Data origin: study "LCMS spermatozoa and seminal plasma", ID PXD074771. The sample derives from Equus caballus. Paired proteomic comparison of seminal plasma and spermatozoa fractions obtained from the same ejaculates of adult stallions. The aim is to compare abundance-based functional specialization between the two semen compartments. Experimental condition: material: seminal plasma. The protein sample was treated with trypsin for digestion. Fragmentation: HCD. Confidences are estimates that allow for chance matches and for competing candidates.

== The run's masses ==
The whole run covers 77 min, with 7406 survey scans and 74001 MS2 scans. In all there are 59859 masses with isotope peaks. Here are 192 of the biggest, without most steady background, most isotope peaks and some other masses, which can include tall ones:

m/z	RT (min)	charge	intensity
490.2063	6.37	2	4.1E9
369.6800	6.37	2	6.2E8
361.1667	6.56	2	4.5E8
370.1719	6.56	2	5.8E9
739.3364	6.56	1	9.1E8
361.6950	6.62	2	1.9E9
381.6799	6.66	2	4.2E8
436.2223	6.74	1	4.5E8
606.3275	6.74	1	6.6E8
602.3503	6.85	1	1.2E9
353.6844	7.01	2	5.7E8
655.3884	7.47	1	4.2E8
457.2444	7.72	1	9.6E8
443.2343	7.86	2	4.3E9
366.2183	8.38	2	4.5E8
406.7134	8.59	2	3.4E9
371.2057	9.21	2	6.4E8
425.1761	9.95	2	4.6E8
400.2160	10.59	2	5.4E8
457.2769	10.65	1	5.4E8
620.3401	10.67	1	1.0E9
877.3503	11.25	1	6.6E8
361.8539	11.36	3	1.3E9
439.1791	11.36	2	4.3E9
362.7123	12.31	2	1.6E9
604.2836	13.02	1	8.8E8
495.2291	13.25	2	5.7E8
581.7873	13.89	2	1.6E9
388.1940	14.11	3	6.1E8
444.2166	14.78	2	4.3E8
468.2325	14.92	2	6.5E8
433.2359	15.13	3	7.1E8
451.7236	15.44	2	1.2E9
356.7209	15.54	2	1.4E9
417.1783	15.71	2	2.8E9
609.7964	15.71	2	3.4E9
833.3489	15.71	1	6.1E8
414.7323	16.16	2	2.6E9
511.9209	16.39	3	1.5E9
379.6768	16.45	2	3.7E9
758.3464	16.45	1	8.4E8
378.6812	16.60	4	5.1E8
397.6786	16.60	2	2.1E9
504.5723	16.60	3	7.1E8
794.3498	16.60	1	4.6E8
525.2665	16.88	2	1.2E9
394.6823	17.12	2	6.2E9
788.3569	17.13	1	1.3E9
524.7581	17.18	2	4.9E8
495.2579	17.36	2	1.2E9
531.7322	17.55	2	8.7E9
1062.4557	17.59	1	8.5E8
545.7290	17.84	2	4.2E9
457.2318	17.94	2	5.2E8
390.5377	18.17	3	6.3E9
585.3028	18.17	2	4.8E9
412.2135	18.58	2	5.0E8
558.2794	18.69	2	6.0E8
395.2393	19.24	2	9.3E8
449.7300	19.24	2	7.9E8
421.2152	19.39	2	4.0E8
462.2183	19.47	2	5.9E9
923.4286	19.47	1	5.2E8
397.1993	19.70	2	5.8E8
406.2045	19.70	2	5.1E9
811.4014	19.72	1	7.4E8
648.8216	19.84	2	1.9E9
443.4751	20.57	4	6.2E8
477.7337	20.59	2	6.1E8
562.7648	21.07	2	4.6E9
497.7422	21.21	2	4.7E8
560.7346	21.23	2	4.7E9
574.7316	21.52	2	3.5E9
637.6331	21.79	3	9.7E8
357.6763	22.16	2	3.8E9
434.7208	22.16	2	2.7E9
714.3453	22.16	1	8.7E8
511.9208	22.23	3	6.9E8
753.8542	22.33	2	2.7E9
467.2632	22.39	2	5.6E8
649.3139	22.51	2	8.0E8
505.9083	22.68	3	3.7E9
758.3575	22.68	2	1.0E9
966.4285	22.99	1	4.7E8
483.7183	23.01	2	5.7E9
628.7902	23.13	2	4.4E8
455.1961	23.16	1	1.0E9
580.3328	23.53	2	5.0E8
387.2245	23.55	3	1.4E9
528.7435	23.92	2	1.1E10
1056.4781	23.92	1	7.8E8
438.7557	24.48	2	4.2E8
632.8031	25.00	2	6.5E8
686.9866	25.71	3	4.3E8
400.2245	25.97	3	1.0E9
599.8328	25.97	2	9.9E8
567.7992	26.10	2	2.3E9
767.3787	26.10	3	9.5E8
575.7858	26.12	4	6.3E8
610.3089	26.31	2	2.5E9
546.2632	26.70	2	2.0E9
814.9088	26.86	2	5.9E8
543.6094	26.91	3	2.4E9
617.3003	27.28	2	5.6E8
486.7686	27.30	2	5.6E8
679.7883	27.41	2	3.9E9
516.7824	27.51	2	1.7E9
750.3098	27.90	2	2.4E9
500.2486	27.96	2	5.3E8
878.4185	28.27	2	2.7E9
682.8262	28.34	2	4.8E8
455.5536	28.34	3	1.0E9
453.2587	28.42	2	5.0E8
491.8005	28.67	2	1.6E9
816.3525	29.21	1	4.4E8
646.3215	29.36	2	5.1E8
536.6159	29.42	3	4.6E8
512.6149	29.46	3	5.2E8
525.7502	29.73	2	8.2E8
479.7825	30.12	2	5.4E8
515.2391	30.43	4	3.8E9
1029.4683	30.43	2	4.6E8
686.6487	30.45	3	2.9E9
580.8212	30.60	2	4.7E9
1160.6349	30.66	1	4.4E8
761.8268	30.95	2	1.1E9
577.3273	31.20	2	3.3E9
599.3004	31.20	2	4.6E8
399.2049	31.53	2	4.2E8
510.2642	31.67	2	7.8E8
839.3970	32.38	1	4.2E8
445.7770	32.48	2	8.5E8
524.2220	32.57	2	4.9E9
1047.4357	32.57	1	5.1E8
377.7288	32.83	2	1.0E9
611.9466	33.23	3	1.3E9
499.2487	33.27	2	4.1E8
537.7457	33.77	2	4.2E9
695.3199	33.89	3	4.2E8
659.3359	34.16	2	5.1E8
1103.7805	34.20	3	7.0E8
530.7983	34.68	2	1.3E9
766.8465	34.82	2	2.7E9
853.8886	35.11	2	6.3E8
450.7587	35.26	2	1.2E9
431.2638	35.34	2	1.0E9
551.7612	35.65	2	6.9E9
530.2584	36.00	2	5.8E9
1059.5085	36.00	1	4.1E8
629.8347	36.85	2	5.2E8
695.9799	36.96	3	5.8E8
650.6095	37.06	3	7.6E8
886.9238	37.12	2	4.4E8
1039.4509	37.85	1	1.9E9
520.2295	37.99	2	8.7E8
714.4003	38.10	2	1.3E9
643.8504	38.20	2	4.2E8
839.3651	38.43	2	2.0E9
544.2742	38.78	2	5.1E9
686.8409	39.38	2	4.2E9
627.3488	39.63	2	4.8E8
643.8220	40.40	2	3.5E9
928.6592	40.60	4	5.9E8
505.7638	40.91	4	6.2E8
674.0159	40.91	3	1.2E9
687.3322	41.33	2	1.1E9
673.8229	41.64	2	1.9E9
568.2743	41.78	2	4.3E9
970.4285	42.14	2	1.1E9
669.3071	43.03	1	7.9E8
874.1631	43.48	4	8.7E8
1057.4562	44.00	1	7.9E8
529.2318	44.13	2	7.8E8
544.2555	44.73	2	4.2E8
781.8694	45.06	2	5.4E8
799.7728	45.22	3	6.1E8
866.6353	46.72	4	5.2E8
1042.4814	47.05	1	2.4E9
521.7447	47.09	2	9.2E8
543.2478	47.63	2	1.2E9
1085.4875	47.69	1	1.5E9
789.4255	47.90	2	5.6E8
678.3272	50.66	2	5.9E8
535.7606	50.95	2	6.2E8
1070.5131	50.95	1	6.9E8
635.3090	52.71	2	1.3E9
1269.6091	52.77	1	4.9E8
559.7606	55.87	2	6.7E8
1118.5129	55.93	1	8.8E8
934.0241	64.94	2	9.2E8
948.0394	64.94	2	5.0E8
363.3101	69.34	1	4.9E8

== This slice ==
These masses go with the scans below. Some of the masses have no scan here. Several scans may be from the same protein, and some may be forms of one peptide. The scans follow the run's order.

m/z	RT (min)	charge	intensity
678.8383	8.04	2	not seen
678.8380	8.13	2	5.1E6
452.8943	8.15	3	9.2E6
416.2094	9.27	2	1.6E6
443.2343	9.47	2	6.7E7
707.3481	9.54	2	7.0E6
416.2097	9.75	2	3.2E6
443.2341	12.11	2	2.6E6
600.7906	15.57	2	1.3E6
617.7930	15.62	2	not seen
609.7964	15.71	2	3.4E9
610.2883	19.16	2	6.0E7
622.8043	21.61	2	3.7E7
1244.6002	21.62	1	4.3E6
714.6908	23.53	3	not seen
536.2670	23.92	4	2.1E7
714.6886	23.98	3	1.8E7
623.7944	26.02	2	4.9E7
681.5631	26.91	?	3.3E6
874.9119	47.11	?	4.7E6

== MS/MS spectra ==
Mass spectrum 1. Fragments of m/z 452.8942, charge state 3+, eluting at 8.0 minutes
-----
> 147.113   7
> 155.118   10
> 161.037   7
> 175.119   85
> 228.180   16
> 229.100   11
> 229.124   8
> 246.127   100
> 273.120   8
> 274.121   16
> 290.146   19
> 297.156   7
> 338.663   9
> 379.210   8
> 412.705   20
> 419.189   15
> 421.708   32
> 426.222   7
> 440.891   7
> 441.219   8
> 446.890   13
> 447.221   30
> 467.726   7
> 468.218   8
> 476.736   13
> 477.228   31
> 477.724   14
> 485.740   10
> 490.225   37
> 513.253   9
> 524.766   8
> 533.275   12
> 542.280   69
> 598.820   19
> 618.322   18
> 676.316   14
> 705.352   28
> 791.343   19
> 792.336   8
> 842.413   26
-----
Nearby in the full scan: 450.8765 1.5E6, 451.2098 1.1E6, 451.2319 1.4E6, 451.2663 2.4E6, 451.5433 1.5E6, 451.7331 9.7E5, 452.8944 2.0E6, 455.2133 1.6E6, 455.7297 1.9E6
Fragment assignments: 175.12 y1, 246.13 a2, 273.12 y2-NH3, 274.12 b2, 290.15 y2, 379.21 internal LQH, 412.71 y7-H2O^2, 419.19 y3, 421.71 y7^2, 446.89 prec-H2O^3, 447.22 prec-NH3^3, 476.74 y8-H2O^2, 477.23 y8-NH3^2, 485.74 y8^2, 490.23 y4, 533.28 y9-H2O^2, 542.28 y9^2, 598.82 y10^2, 618.32 y5, 705.35 y6, 842.41 y7
Peptide: C(cam)LLQHSKAEDR [confident, 99%]
Further peaks fit a co-eluting peptide: IDYSHNR [z=2] - 426.22 y3, 513.25 y4, 676.32 y5, 791.34 y6

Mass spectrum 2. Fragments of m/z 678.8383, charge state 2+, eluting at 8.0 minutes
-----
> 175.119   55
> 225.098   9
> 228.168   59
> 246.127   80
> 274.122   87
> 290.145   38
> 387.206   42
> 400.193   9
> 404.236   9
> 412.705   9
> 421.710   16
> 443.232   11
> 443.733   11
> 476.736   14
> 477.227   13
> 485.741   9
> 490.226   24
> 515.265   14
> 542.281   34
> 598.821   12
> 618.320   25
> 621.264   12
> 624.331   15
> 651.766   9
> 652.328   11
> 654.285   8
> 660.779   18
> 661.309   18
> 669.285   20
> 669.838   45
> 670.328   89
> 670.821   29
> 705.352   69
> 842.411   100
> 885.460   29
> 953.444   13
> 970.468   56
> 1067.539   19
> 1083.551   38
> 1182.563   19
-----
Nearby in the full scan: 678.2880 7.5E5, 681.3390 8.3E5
Same neutral mass as scan 1, in a different charge state and at about the same time. Shared peaks include that scan's y4, y5, y6, y7, y7^2, y8^2, y9^2 and y10^2.
Fragment assignments: 175.12 y1, 225.10 internal HS, 246.13 a2, 274.12 b2, 290.15 y2, 387.21 b3, 412.71 y7-H2O^2, 421.71 y7^2, 476.74 y8-H2O^2, 477.23 y8-NH3^2, 485.74 y8^2, 490.23 y4, 515.27 b4, 542.28 y9^2, 598.82 y10^2, 618.32 y5, 624.33 a5, 652.33 b5, 669.84 prec-H2O^2, 670.33 prec-NH3^2, 705.35 y6, 842.41 y7, 953.44 y8-NH3, 970.47 y8, 1067.54 b9, 1083.55 y9, 1182.56 b10
Peptide: C(cam)LLQHSKAEDR [confident, 99%]

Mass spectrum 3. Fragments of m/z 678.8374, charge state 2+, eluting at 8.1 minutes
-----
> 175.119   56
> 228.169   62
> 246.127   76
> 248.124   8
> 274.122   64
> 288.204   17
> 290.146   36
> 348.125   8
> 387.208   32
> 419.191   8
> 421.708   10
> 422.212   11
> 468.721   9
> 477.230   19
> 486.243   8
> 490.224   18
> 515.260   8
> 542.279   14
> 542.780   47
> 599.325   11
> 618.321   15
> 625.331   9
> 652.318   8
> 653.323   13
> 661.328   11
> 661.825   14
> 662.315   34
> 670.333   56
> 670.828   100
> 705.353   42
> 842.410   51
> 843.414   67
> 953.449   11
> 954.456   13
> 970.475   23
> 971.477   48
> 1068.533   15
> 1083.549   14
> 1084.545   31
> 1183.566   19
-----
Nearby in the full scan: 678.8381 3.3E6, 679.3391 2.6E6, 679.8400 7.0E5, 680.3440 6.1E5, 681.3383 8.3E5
Same neutral mass as scan 1, at another charge and at about the same time. The peaks in common include that scan's y2, y3, y4, y5, y6, y7, y7^2 and y9^2.
Fragment assignments: 175.12 y1, 246.13 a2, 274.12 b2, 290.15 y2, 387.21 b3, 419.19 y3, 421.71 y7^2, 477.23 y8-NH3^2, 490.22 y4, 515.26 b4, 542.28 y9^2, 618.32 y5, 652.32 b5, 670.33 prec-NH3^2, 705.35 y6, 842.41 y7, 953.45 y8-NH3, 954.46 y8-NH3 isotope, 970.48 y8, 1083.55 y9
Peptide: C(cam)LLQHSKAEDR [confident, 99%]

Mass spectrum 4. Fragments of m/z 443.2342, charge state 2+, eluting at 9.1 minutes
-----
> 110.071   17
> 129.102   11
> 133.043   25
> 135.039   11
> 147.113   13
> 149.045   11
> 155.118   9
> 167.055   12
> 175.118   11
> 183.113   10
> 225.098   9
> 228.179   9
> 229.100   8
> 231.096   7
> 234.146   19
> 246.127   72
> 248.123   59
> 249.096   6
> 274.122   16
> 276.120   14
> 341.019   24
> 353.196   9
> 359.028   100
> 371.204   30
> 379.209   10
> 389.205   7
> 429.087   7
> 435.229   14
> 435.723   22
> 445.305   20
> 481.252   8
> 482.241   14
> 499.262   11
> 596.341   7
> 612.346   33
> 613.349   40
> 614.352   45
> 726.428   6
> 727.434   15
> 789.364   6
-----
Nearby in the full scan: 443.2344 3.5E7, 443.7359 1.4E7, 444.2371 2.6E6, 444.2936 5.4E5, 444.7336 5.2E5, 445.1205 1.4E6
Relative to scan 3, this peptide measures about 471.21 Da lighter. Shared peaks include scan 3's b2. Shifted by that mass: scan 3's y5 to 147.11 (y1 here), y6 to 234.15 (y2 here), y7 to 371.20 (y3 here), y8 to 499.26 (y4 here), y9 to 612.35 (y5 here).
Fragment assignments: 110.07 immonium H, 129.10 y1-H2O, 133.04 a1, 147.11 y1, 234.15 y2, 246.13 a2, 274.12 b2, 353.20 y3-H2O, 371.20 y3, 379.21 internal LQH, 481.25 y4-H2O, 499.26 y4, 612.35 y5
Peptide: C(cam)LLQHSK [confident, 99%]

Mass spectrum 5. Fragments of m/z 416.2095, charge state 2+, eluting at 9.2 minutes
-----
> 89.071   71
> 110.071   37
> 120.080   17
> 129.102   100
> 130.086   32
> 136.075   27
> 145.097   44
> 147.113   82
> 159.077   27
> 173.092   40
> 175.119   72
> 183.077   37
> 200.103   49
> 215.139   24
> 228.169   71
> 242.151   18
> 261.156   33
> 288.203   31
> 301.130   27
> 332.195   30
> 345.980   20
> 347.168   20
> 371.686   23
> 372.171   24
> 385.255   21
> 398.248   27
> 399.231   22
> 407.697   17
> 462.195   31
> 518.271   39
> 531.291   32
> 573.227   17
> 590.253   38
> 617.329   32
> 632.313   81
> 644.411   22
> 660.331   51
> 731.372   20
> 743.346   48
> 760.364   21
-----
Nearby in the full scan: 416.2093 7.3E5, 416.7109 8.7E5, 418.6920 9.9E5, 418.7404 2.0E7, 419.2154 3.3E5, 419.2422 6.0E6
Fragment assignments: 129.10 y1-H2O, 130.09 y1-NH3, 147.11 y1, 183.08 b2-NH3, 200.10 b2, 261.16 y2, 332.20 y3, 407.70 prec-NH3^2, 518.27 y4, 632.31 y5, 743.35 y6-NH3, 760.36 y6
Peptide: AQNWANK [confident, 99%]

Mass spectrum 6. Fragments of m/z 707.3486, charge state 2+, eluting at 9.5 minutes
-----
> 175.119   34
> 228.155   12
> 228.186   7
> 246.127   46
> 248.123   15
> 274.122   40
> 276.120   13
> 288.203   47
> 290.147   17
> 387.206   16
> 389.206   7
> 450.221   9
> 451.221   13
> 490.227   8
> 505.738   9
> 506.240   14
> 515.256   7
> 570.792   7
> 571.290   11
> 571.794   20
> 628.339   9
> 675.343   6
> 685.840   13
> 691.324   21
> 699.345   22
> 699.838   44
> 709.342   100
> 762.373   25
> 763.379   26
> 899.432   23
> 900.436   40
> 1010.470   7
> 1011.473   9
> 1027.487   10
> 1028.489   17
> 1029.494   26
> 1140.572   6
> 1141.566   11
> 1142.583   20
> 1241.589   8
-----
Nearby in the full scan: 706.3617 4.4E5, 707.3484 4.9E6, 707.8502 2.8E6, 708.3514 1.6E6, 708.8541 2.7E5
Against scan 2, the neutral mass is about 57.02 Da heavier. The peaks in common include that scan's b2, b3, y1, y2 and y4. Shifted by that mass, divided by the ion's charge: that scan's y5 to 675.34, y6 to 762.37, y7 to 899.43, y7^2 to 450.22, y8 to 1027.49.
Fragment assignments: 175.12 y1, 246.13 a2, 274.12 b2, 290.15 y2, 387.21 b3, 450.22 y7^2, 490.23 y4, 505.74 y8-NH3^2, 570.79 y9^2, 675.34 y5, 762.37 y6, 899.43 y7, 1010.47 y8-NH3, 1027.49 y8, 1140.57 y9
Peptide: C(cam)LLQHSK(cam)AEDR [likely, 75%]

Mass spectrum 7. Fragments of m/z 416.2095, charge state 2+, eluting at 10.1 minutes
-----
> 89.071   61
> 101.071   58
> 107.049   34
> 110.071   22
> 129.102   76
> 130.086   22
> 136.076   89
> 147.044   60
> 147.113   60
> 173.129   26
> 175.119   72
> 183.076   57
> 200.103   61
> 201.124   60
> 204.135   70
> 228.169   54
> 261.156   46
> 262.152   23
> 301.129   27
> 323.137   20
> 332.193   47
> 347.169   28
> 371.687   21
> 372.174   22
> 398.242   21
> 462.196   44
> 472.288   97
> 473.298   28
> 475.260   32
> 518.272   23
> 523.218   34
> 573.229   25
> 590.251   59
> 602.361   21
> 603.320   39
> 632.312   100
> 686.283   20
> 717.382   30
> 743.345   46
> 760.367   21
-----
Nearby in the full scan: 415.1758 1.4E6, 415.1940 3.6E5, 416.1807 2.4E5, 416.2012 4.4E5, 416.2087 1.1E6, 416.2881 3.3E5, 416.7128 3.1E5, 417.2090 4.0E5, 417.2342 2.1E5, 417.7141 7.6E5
The same precursor as scan 5. Recurring here: scan 5's b2, y1, y2, y3, y4, y5 and y6.
Fragment assignments: 101.07 immonium Q, 129.10 y1-H2O, 130.09 y1-NH3, 147.11 y1, 183.08 b2-NH3, 200.10 b2, 261.16 y2, 332.19 y3, 372.17 y6-NH3^2, 518.27 y4, 632.31 y5, 743.35 y6-NH3, 760.37 y6
Peptide: AQNWANK [confident, 99%]

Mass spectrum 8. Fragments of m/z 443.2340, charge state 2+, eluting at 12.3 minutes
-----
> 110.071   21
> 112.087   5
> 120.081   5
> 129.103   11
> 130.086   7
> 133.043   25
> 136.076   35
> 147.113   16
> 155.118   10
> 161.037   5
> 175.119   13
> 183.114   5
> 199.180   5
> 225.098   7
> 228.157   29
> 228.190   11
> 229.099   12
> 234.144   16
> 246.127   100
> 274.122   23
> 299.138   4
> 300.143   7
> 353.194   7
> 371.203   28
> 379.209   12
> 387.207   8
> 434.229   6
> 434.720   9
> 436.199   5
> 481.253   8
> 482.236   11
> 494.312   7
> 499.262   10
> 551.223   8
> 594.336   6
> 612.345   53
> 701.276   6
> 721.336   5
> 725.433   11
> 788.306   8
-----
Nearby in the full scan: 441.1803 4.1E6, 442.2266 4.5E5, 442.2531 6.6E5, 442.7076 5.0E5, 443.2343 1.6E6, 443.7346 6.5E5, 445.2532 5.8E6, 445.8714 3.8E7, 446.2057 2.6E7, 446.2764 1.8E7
Same precursor as scan 4, but 3 min later. The peaks in common include that scan's b2, y1, y2, y3, y4 and y5.
Fragment assignments: 110.07 immonium H, 129.10 y1-H2O, 130.09 y1-NH3, 133.04 a1, 147.11 y1, 225.10 internal HS, 234.14 y2, 246.13 a2, 274.12 b2, 353.19 y3-H2O, 371.20 y3, 379.21 internal LQH, 387.21 b3, 434.23 prec-H2O^2, 434.72 prec-NH3^2, 481.25 y4-H2O, 482.24 y4-NH3, 499.26 y4, 594.34 y5-H2O, 612.35 y5, 725.43 y6
Peptide: C(cam)LLQHSK [confident, 99%]

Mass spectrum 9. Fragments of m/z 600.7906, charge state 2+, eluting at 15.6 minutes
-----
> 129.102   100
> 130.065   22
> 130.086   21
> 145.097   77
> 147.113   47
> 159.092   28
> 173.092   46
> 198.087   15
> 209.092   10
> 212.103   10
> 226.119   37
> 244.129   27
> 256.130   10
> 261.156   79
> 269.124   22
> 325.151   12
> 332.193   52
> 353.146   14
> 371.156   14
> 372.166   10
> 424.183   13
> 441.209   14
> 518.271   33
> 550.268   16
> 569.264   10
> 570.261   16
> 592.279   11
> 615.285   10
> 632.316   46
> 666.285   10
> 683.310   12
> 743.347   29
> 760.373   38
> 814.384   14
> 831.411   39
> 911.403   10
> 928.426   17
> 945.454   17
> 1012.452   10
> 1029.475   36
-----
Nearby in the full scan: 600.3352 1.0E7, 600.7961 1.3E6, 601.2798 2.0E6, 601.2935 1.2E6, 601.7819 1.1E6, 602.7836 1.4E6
Against scan 5, the neutral mass is about 369.16 Da heavier. Shared peaks include that scan's y1, y2, y3, y4, y5 and y6. Moved by the same mass: that scan's b2 to 569.26 (b6 here).
Fragment assignments: 129.10 y1-H2O, 130.09 y1-NH3, 145.10 a2, 147.11 y1, 159.09 immonium W, 173.09 b2, 198.09 internal T(-h2o)N, 244.13 y2-NH3, 256.13 b3, 261.16 y2, 269.12 internal AT(-h2o)N, 332.19 y3, 353.15 b4-NH3, 372.17 internal NWA, 424.18 b5-NH3, 441.21 b5, 518.27 y4, 550.27 y10^2, 569.26 b6, 592.28 prec-NH3^2, 615.29 y5-NH3, 632.32 y5, 666.29 b7-NH3, 683.31 b7, 743.35 y6-NH3, 760.37 y6, 814.38 y7-NH3, 831.41 y7, 928.43 y8-NH3, 945.45 y8
Peptide: TAT(-h2o)NAQNWANK [probable, 85%]

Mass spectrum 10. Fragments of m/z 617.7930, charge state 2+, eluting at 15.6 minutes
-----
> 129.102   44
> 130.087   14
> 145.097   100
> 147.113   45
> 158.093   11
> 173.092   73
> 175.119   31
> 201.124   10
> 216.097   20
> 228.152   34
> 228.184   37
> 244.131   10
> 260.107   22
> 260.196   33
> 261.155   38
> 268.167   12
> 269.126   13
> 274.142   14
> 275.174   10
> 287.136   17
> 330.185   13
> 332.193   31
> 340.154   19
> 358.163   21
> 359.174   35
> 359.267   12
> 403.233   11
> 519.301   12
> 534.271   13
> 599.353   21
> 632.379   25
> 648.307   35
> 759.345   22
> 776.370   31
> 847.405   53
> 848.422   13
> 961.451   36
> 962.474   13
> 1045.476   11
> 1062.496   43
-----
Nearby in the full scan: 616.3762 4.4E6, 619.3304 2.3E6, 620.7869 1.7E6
Compared with scan 9, this peptide measures about 34.00 Da heavier. The peaks in common include scan 9's b2, y1, y2 and y3.
Fragment assignments: 129.10 y1-H2O, 130.09 y1-NH3, 145.10 a2, 147.11 y1, 173.09 b2, 216.10 internal TN, 244.13 y2-NH3, 261.16 y2, 269.13 internal ATN-H2O, 274.14 b3, 287.14 internal ATN, 332.19 y3, 534.27 y4, 648.31 y5, 759.35 y6-NH3, 776.37 y6, 847.41 y7, 961.45 y8, 1045.48 y9-NH3, 1062.50 y9
Peptide: TATNAQNW(ox)ANK [probable, 90%]

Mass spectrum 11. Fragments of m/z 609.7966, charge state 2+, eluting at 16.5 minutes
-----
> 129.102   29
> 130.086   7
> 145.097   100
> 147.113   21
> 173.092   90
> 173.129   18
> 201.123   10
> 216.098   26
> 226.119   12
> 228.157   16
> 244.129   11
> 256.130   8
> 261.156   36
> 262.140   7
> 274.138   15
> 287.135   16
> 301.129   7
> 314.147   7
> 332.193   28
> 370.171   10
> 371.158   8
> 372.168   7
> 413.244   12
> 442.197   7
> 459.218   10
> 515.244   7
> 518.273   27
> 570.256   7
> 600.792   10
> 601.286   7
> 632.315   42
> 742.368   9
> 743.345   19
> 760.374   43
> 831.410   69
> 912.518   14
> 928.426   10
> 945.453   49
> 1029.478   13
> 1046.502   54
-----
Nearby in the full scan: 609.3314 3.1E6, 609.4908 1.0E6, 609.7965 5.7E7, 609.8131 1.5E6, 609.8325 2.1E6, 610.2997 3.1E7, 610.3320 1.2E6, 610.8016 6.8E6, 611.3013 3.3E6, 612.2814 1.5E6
Against scan 10, this peptide measures about 15.99 Da lighter. Recurring here: scan 10's b2, b3, y1, y2 and y3. Moved by the same mass: scan 10's y4 to 518.27, y5 to 632.32, y6 to 760.37, y7 to 831.41, y8 to 945.45.
Fragment assignments: 129.10 y1-H2O, 130.09 y1-NH3, 145.10 a2, 147.11 y1, 173.09 b2, 216.10 internal TN, 244.13 y2-NH3, 256.13 b3-H2O, 261.16 y2, 274.14 b3, 287.14 internal ATN, 301.13 internal NW, 314.15 internal NAQ, 332.19 y3, 370.17 b4-H2O, 371.16 b4-NH3, 372.17 internal NWA, 442.20 b5-NH3, 459.22 b5, 515.24 y9-NH3^2, 518.27 y4, 570.26 b6-NH3, 600.79 prec-H2O^2, 601.29 prec-NH3^2, 632.32 y5, 743.35 y6-NH3, 760.37 y6, 831.41 y7, 928.43 y8-NH3, 945.45 y8, 1029.48 y9-NH3, 1046.50 y9
Peptide: TATNAQNWANK [confident, 99%]

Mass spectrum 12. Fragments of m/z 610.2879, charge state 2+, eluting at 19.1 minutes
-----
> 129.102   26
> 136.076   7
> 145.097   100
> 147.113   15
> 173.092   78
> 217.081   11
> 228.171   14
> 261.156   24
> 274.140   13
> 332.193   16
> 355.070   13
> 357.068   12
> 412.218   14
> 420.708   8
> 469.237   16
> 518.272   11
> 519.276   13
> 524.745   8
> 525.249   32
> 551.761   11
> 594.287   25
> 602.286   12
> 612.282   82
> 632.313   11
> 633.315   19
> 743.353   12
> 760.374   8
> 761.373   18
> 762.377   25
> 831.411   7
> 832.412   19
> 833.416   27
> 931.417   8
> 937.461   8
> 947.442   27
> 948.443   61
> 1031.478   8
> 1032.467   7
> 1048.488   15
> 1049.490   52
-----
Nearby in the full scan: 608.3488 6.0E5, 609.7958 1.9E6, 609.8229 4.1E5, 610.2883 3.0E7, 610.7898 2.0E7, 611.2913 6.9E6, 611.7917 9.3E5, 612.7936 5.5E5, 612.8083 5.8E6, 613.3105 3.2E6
Against scan 11, the neutral mass is about 0.98 Da heavier. Shared peaks include that scan's b3, y1, y2, y3, y4, y5, y6 and y7.
Fragment assignments: 129.10 y1-H2O, 145.10 a2, 147.11 y1, 173.09 b2, 261.16 y2, 274.14 b3, 332.19 y3, 518.27 y4, 632.31 y5, 743.35 y6-NH3, 760.37 y6, 831.41 y7
Peptide: TATN(deam)AQNWANK [confident, 99%]

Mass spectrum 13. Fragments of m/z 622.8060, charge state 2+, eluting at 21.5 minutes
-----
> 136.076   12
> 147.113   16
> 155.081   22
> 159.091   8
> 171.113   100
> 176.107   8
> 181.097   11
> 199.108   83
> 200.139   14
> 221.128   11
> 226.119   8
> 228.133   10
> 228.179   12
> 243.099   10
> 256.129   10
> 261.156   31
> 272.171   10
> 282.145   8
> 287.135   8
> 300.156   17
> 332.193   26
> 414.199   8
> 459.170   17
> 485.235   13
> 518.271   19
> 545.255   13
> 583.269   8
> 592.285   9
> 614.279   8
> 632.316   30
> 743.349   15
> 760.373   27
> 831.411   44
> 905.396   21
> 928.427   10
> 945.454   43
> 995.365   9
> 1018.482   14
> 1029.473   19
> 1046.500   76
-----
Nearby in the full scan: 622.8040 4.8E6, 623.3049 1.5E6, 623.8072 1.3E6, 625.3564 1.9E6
Relative to scan 11, this peptide measures about 26.02 Da heavier. Shared peaks include scan 11's y2, y3, y4, y5, y6, y7, y8 and y9. Moved by the same mass: scan 11's b2 to 199.11, b3 to 300.16, b5 to 485.24.
Fragment assignments: 147.11 y1, 159.09 immonium W, 171.11 a2, 181.10 b2-H2O, 199.11 b2, 261.16 y2, 282.15 b3-H2O, 287.14 internal ATN, 300.16 b3, 332.19 y3, 414.20 b4, 485.24 b5, 518.27 y4, 632.32 y5, 743.35 y6-NH3, 760.37 y6, 831.41 y7, 928.43 y8-NH3, 945.45 y8, 1029.47 y9-NH3, 1046.50 y9
Peptide: (+26)-TATNAQNWANK [probable, 85%]

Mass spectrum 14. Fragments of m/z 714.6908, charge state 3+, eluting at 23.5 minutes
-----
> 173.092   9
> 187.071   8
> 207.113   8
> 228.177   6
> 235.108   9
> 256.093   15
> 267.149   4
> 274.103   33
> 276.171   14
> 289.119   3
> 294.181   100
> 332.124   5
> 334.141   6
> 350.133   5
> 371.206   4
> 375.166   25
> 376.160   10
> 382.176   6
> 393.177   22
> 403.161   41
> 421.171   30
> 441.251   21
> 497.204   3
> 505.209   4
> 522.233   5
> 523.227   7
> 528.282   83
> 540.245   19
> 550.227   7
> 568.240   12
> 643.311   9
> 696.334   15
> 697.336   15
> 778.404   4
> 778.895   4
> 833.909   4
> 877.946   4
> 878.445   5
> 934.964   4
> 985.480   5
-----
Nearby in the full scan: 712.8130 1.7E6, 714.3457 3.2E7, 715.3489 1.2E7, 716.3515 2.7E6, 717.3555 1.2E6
Fragment assignments: 173.09 b2, 371.21 y3, 778.40 y12^2, 833.91 y13-NH3^2, 877.95 y14^2, 878.45 y14^2 isotope, 934.96 y15^2, 985.48 y16^2
Peptide: TATNAQNWANK(cam)C(cam)LLQHSK [unlikely, 35%]

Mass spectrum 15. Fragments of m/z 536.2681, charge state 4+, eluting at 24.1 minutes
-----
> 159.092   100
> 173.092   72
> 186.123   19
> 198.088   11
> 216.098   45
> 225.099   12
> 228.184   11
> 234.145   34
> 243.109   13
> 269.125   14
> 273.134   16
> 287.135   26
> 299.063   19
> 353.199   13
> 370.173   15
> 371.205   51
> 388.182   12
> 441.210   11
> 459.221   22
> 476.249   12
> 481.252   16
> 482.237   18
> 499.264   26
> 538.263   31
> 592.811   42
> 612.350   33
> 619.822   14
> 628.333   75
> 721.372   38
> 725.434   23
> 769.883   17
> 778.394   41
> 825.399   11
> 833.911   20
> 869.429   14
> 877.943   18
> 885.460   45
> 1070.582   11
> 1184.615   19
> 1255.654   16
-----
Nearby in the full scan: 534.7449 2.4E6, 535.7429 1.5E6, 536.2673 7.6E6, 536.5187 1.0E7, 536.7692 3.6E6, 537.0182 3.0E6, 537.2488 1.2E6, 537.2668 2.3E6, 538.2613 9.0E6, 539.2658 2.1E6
Against scan 11, this peptide measures about 923.46 Da heavier. Shared peaks include scan 11's b2 and b5. Moved by the same mass: scan 11's y1 to 1070.58 (y8 here), y2 to 1184.62 (y9 here), y3 to 1255.65 (y10 here).
Fragment assignments: 159.09 immonium W, 173.09 b2, 198.09 internal TN-H2O, 216.10 internal TN, 225.10 internal HS, 234.15 y2, 243.11 internal QN, 269.13 internal ATN-H2O, 287.14 internal ATN, 353.20 y3-H2O, 370.17 b4-H2O, 371.21 y3, 388.18 b4, 441.21 b5-H2O, 459.22 b5, 481.25 y11^3, 482.24 y4-NH3, 499.26 y4, 592.81 y9^2, 612.35 y5, 619.82 y10-NH3^2, 628.33 y10^2, 721.37 y11^2, 725.43 y6, 769.88 y12-NH3^2, 778.39 y12^2, 833.91 y13-NH3^2, 869.43 y14-NH3^2, 877.94 y14^2, 885.46 y7, 1070.58 y8, 1184.62 y9, 1255.65 y10
Peptide: TATNAQNWANK(cam)C(cam)LLQHSK [probable, 90%]

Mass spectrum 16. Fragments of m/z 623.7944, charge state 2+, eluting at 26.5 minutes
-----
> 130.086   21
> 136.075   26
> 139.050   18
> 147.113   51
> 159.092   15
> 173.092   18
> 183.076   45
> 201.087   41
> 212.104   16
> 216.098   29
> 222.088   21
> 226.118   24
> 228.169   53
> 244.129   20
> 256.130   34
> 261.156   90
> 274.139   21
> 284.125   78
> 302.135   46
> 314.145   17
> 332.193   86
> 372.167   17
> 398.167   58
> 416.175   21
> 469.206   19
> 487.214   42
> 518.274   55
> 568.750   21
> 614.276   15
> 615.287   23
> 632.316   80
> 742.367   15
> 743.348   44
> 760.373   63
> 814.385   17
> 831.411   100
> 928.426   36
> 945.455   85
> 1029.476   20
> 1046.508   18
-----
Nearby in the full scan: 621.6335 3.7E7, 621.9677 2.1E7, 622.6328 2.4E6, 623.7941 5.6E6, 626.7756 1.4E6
Relative to scan 11, this peptide measures about 28.00 Da heavier. Shared peaks include scan 11's y2, y3, y4, y5, y6, y7, y8 and y9. Shifted by that mass: that scan's b2 to 201.09, b3 to 302.14, b5 to 487.21.
Fragment assignments: 130.09 y1-NH3, 147.11 y1, 159.09 immonium W, 173.09 a2, 183.08 b2-H2O, 201.09 b2, 216.10 internal TN, 244.13 y2-NH3, 261.16 y2, 274.14 a3, 284.13 b3-H2O, 302.14 b3, 314.15 internal NAQ, 332.19 y3, 372.17 internal NWA, 398.17 b4-H2O, 416.18 b4, 469.21 b5-H2O, 487.21 b5, 518.27 y4, 615.29 prec-NH3^2, 632.32 y5, 743.35 y6-NH3, 760.37 y6, 814.39 y7-NH3, 831.41 y7, 928.43 y8-NH3, 945.46 y8, 1029.48 y9-NH3, 1046.51 y9
Peptide: (fo)-TATNAQNWANK [probable, 90%]

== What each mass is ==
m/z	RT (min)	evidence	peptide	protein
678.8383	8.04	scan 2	C(cam)LLQHSKAEDR	CRISP3
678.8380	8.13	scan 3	C(cam)LLQHSKAEDR	CRISP3
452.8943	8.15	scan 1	C(cam)LLQHSKAEDR	CRISP3
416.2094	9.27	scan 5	AQNWANK	CRISP3
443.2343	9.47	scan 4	C(cam)LLQHSK	CRISP3
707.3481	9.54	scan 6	C(cam)LLQHSK(cam)AEDR (uncertain)	CRISP3, if the peptide is right
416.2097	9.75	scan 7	AQNWANK	CRISP3
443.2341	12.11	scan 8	C(cam)LLQHSK	CRISP3
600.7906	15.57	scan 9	TAT(-h2o)NAQNWANK	CRISP3
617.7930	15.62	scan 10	TATNAQNW(ox)ANK	CRISP3
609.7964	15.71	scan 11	TATNAQNWANK	CRISP3
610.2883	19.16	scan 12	TATN(deam)AQNWANK	CRISP3
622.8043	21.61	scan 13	(+26)-TATNAQNWANK	CRISP3
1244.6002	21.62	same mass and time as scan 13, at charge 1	(+26)-TATNAQNWANK	CRISP3
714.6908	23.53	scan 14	TATNAQNWANK(cam)C(cam)LLQHSK (only a guess)	CRISP3, if the peptide is right
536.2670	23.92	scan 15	TATNAQNWANK(cam)C(cam)LLQHSK	CRISP3
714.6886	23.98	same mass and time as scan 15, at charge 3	TATNAQNWANK(cam)C(cam)LLQHSK	CRISP3
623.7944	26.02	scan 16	(fo)-TATNAQNWANK	CRISP3
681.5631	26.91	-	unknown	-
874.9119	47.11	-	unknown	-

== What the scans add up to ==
- Scans 1, 2, 3, 4, 5, 7, 8, 9, 10, 11, 12, 13, 15 and 16: 5 peptides of Cysteine-rich secretory protein 3 (CRISP3, O19010). These scans cover residues 68-89 of its 245 residues. Scans 6 and 14 may belong here too.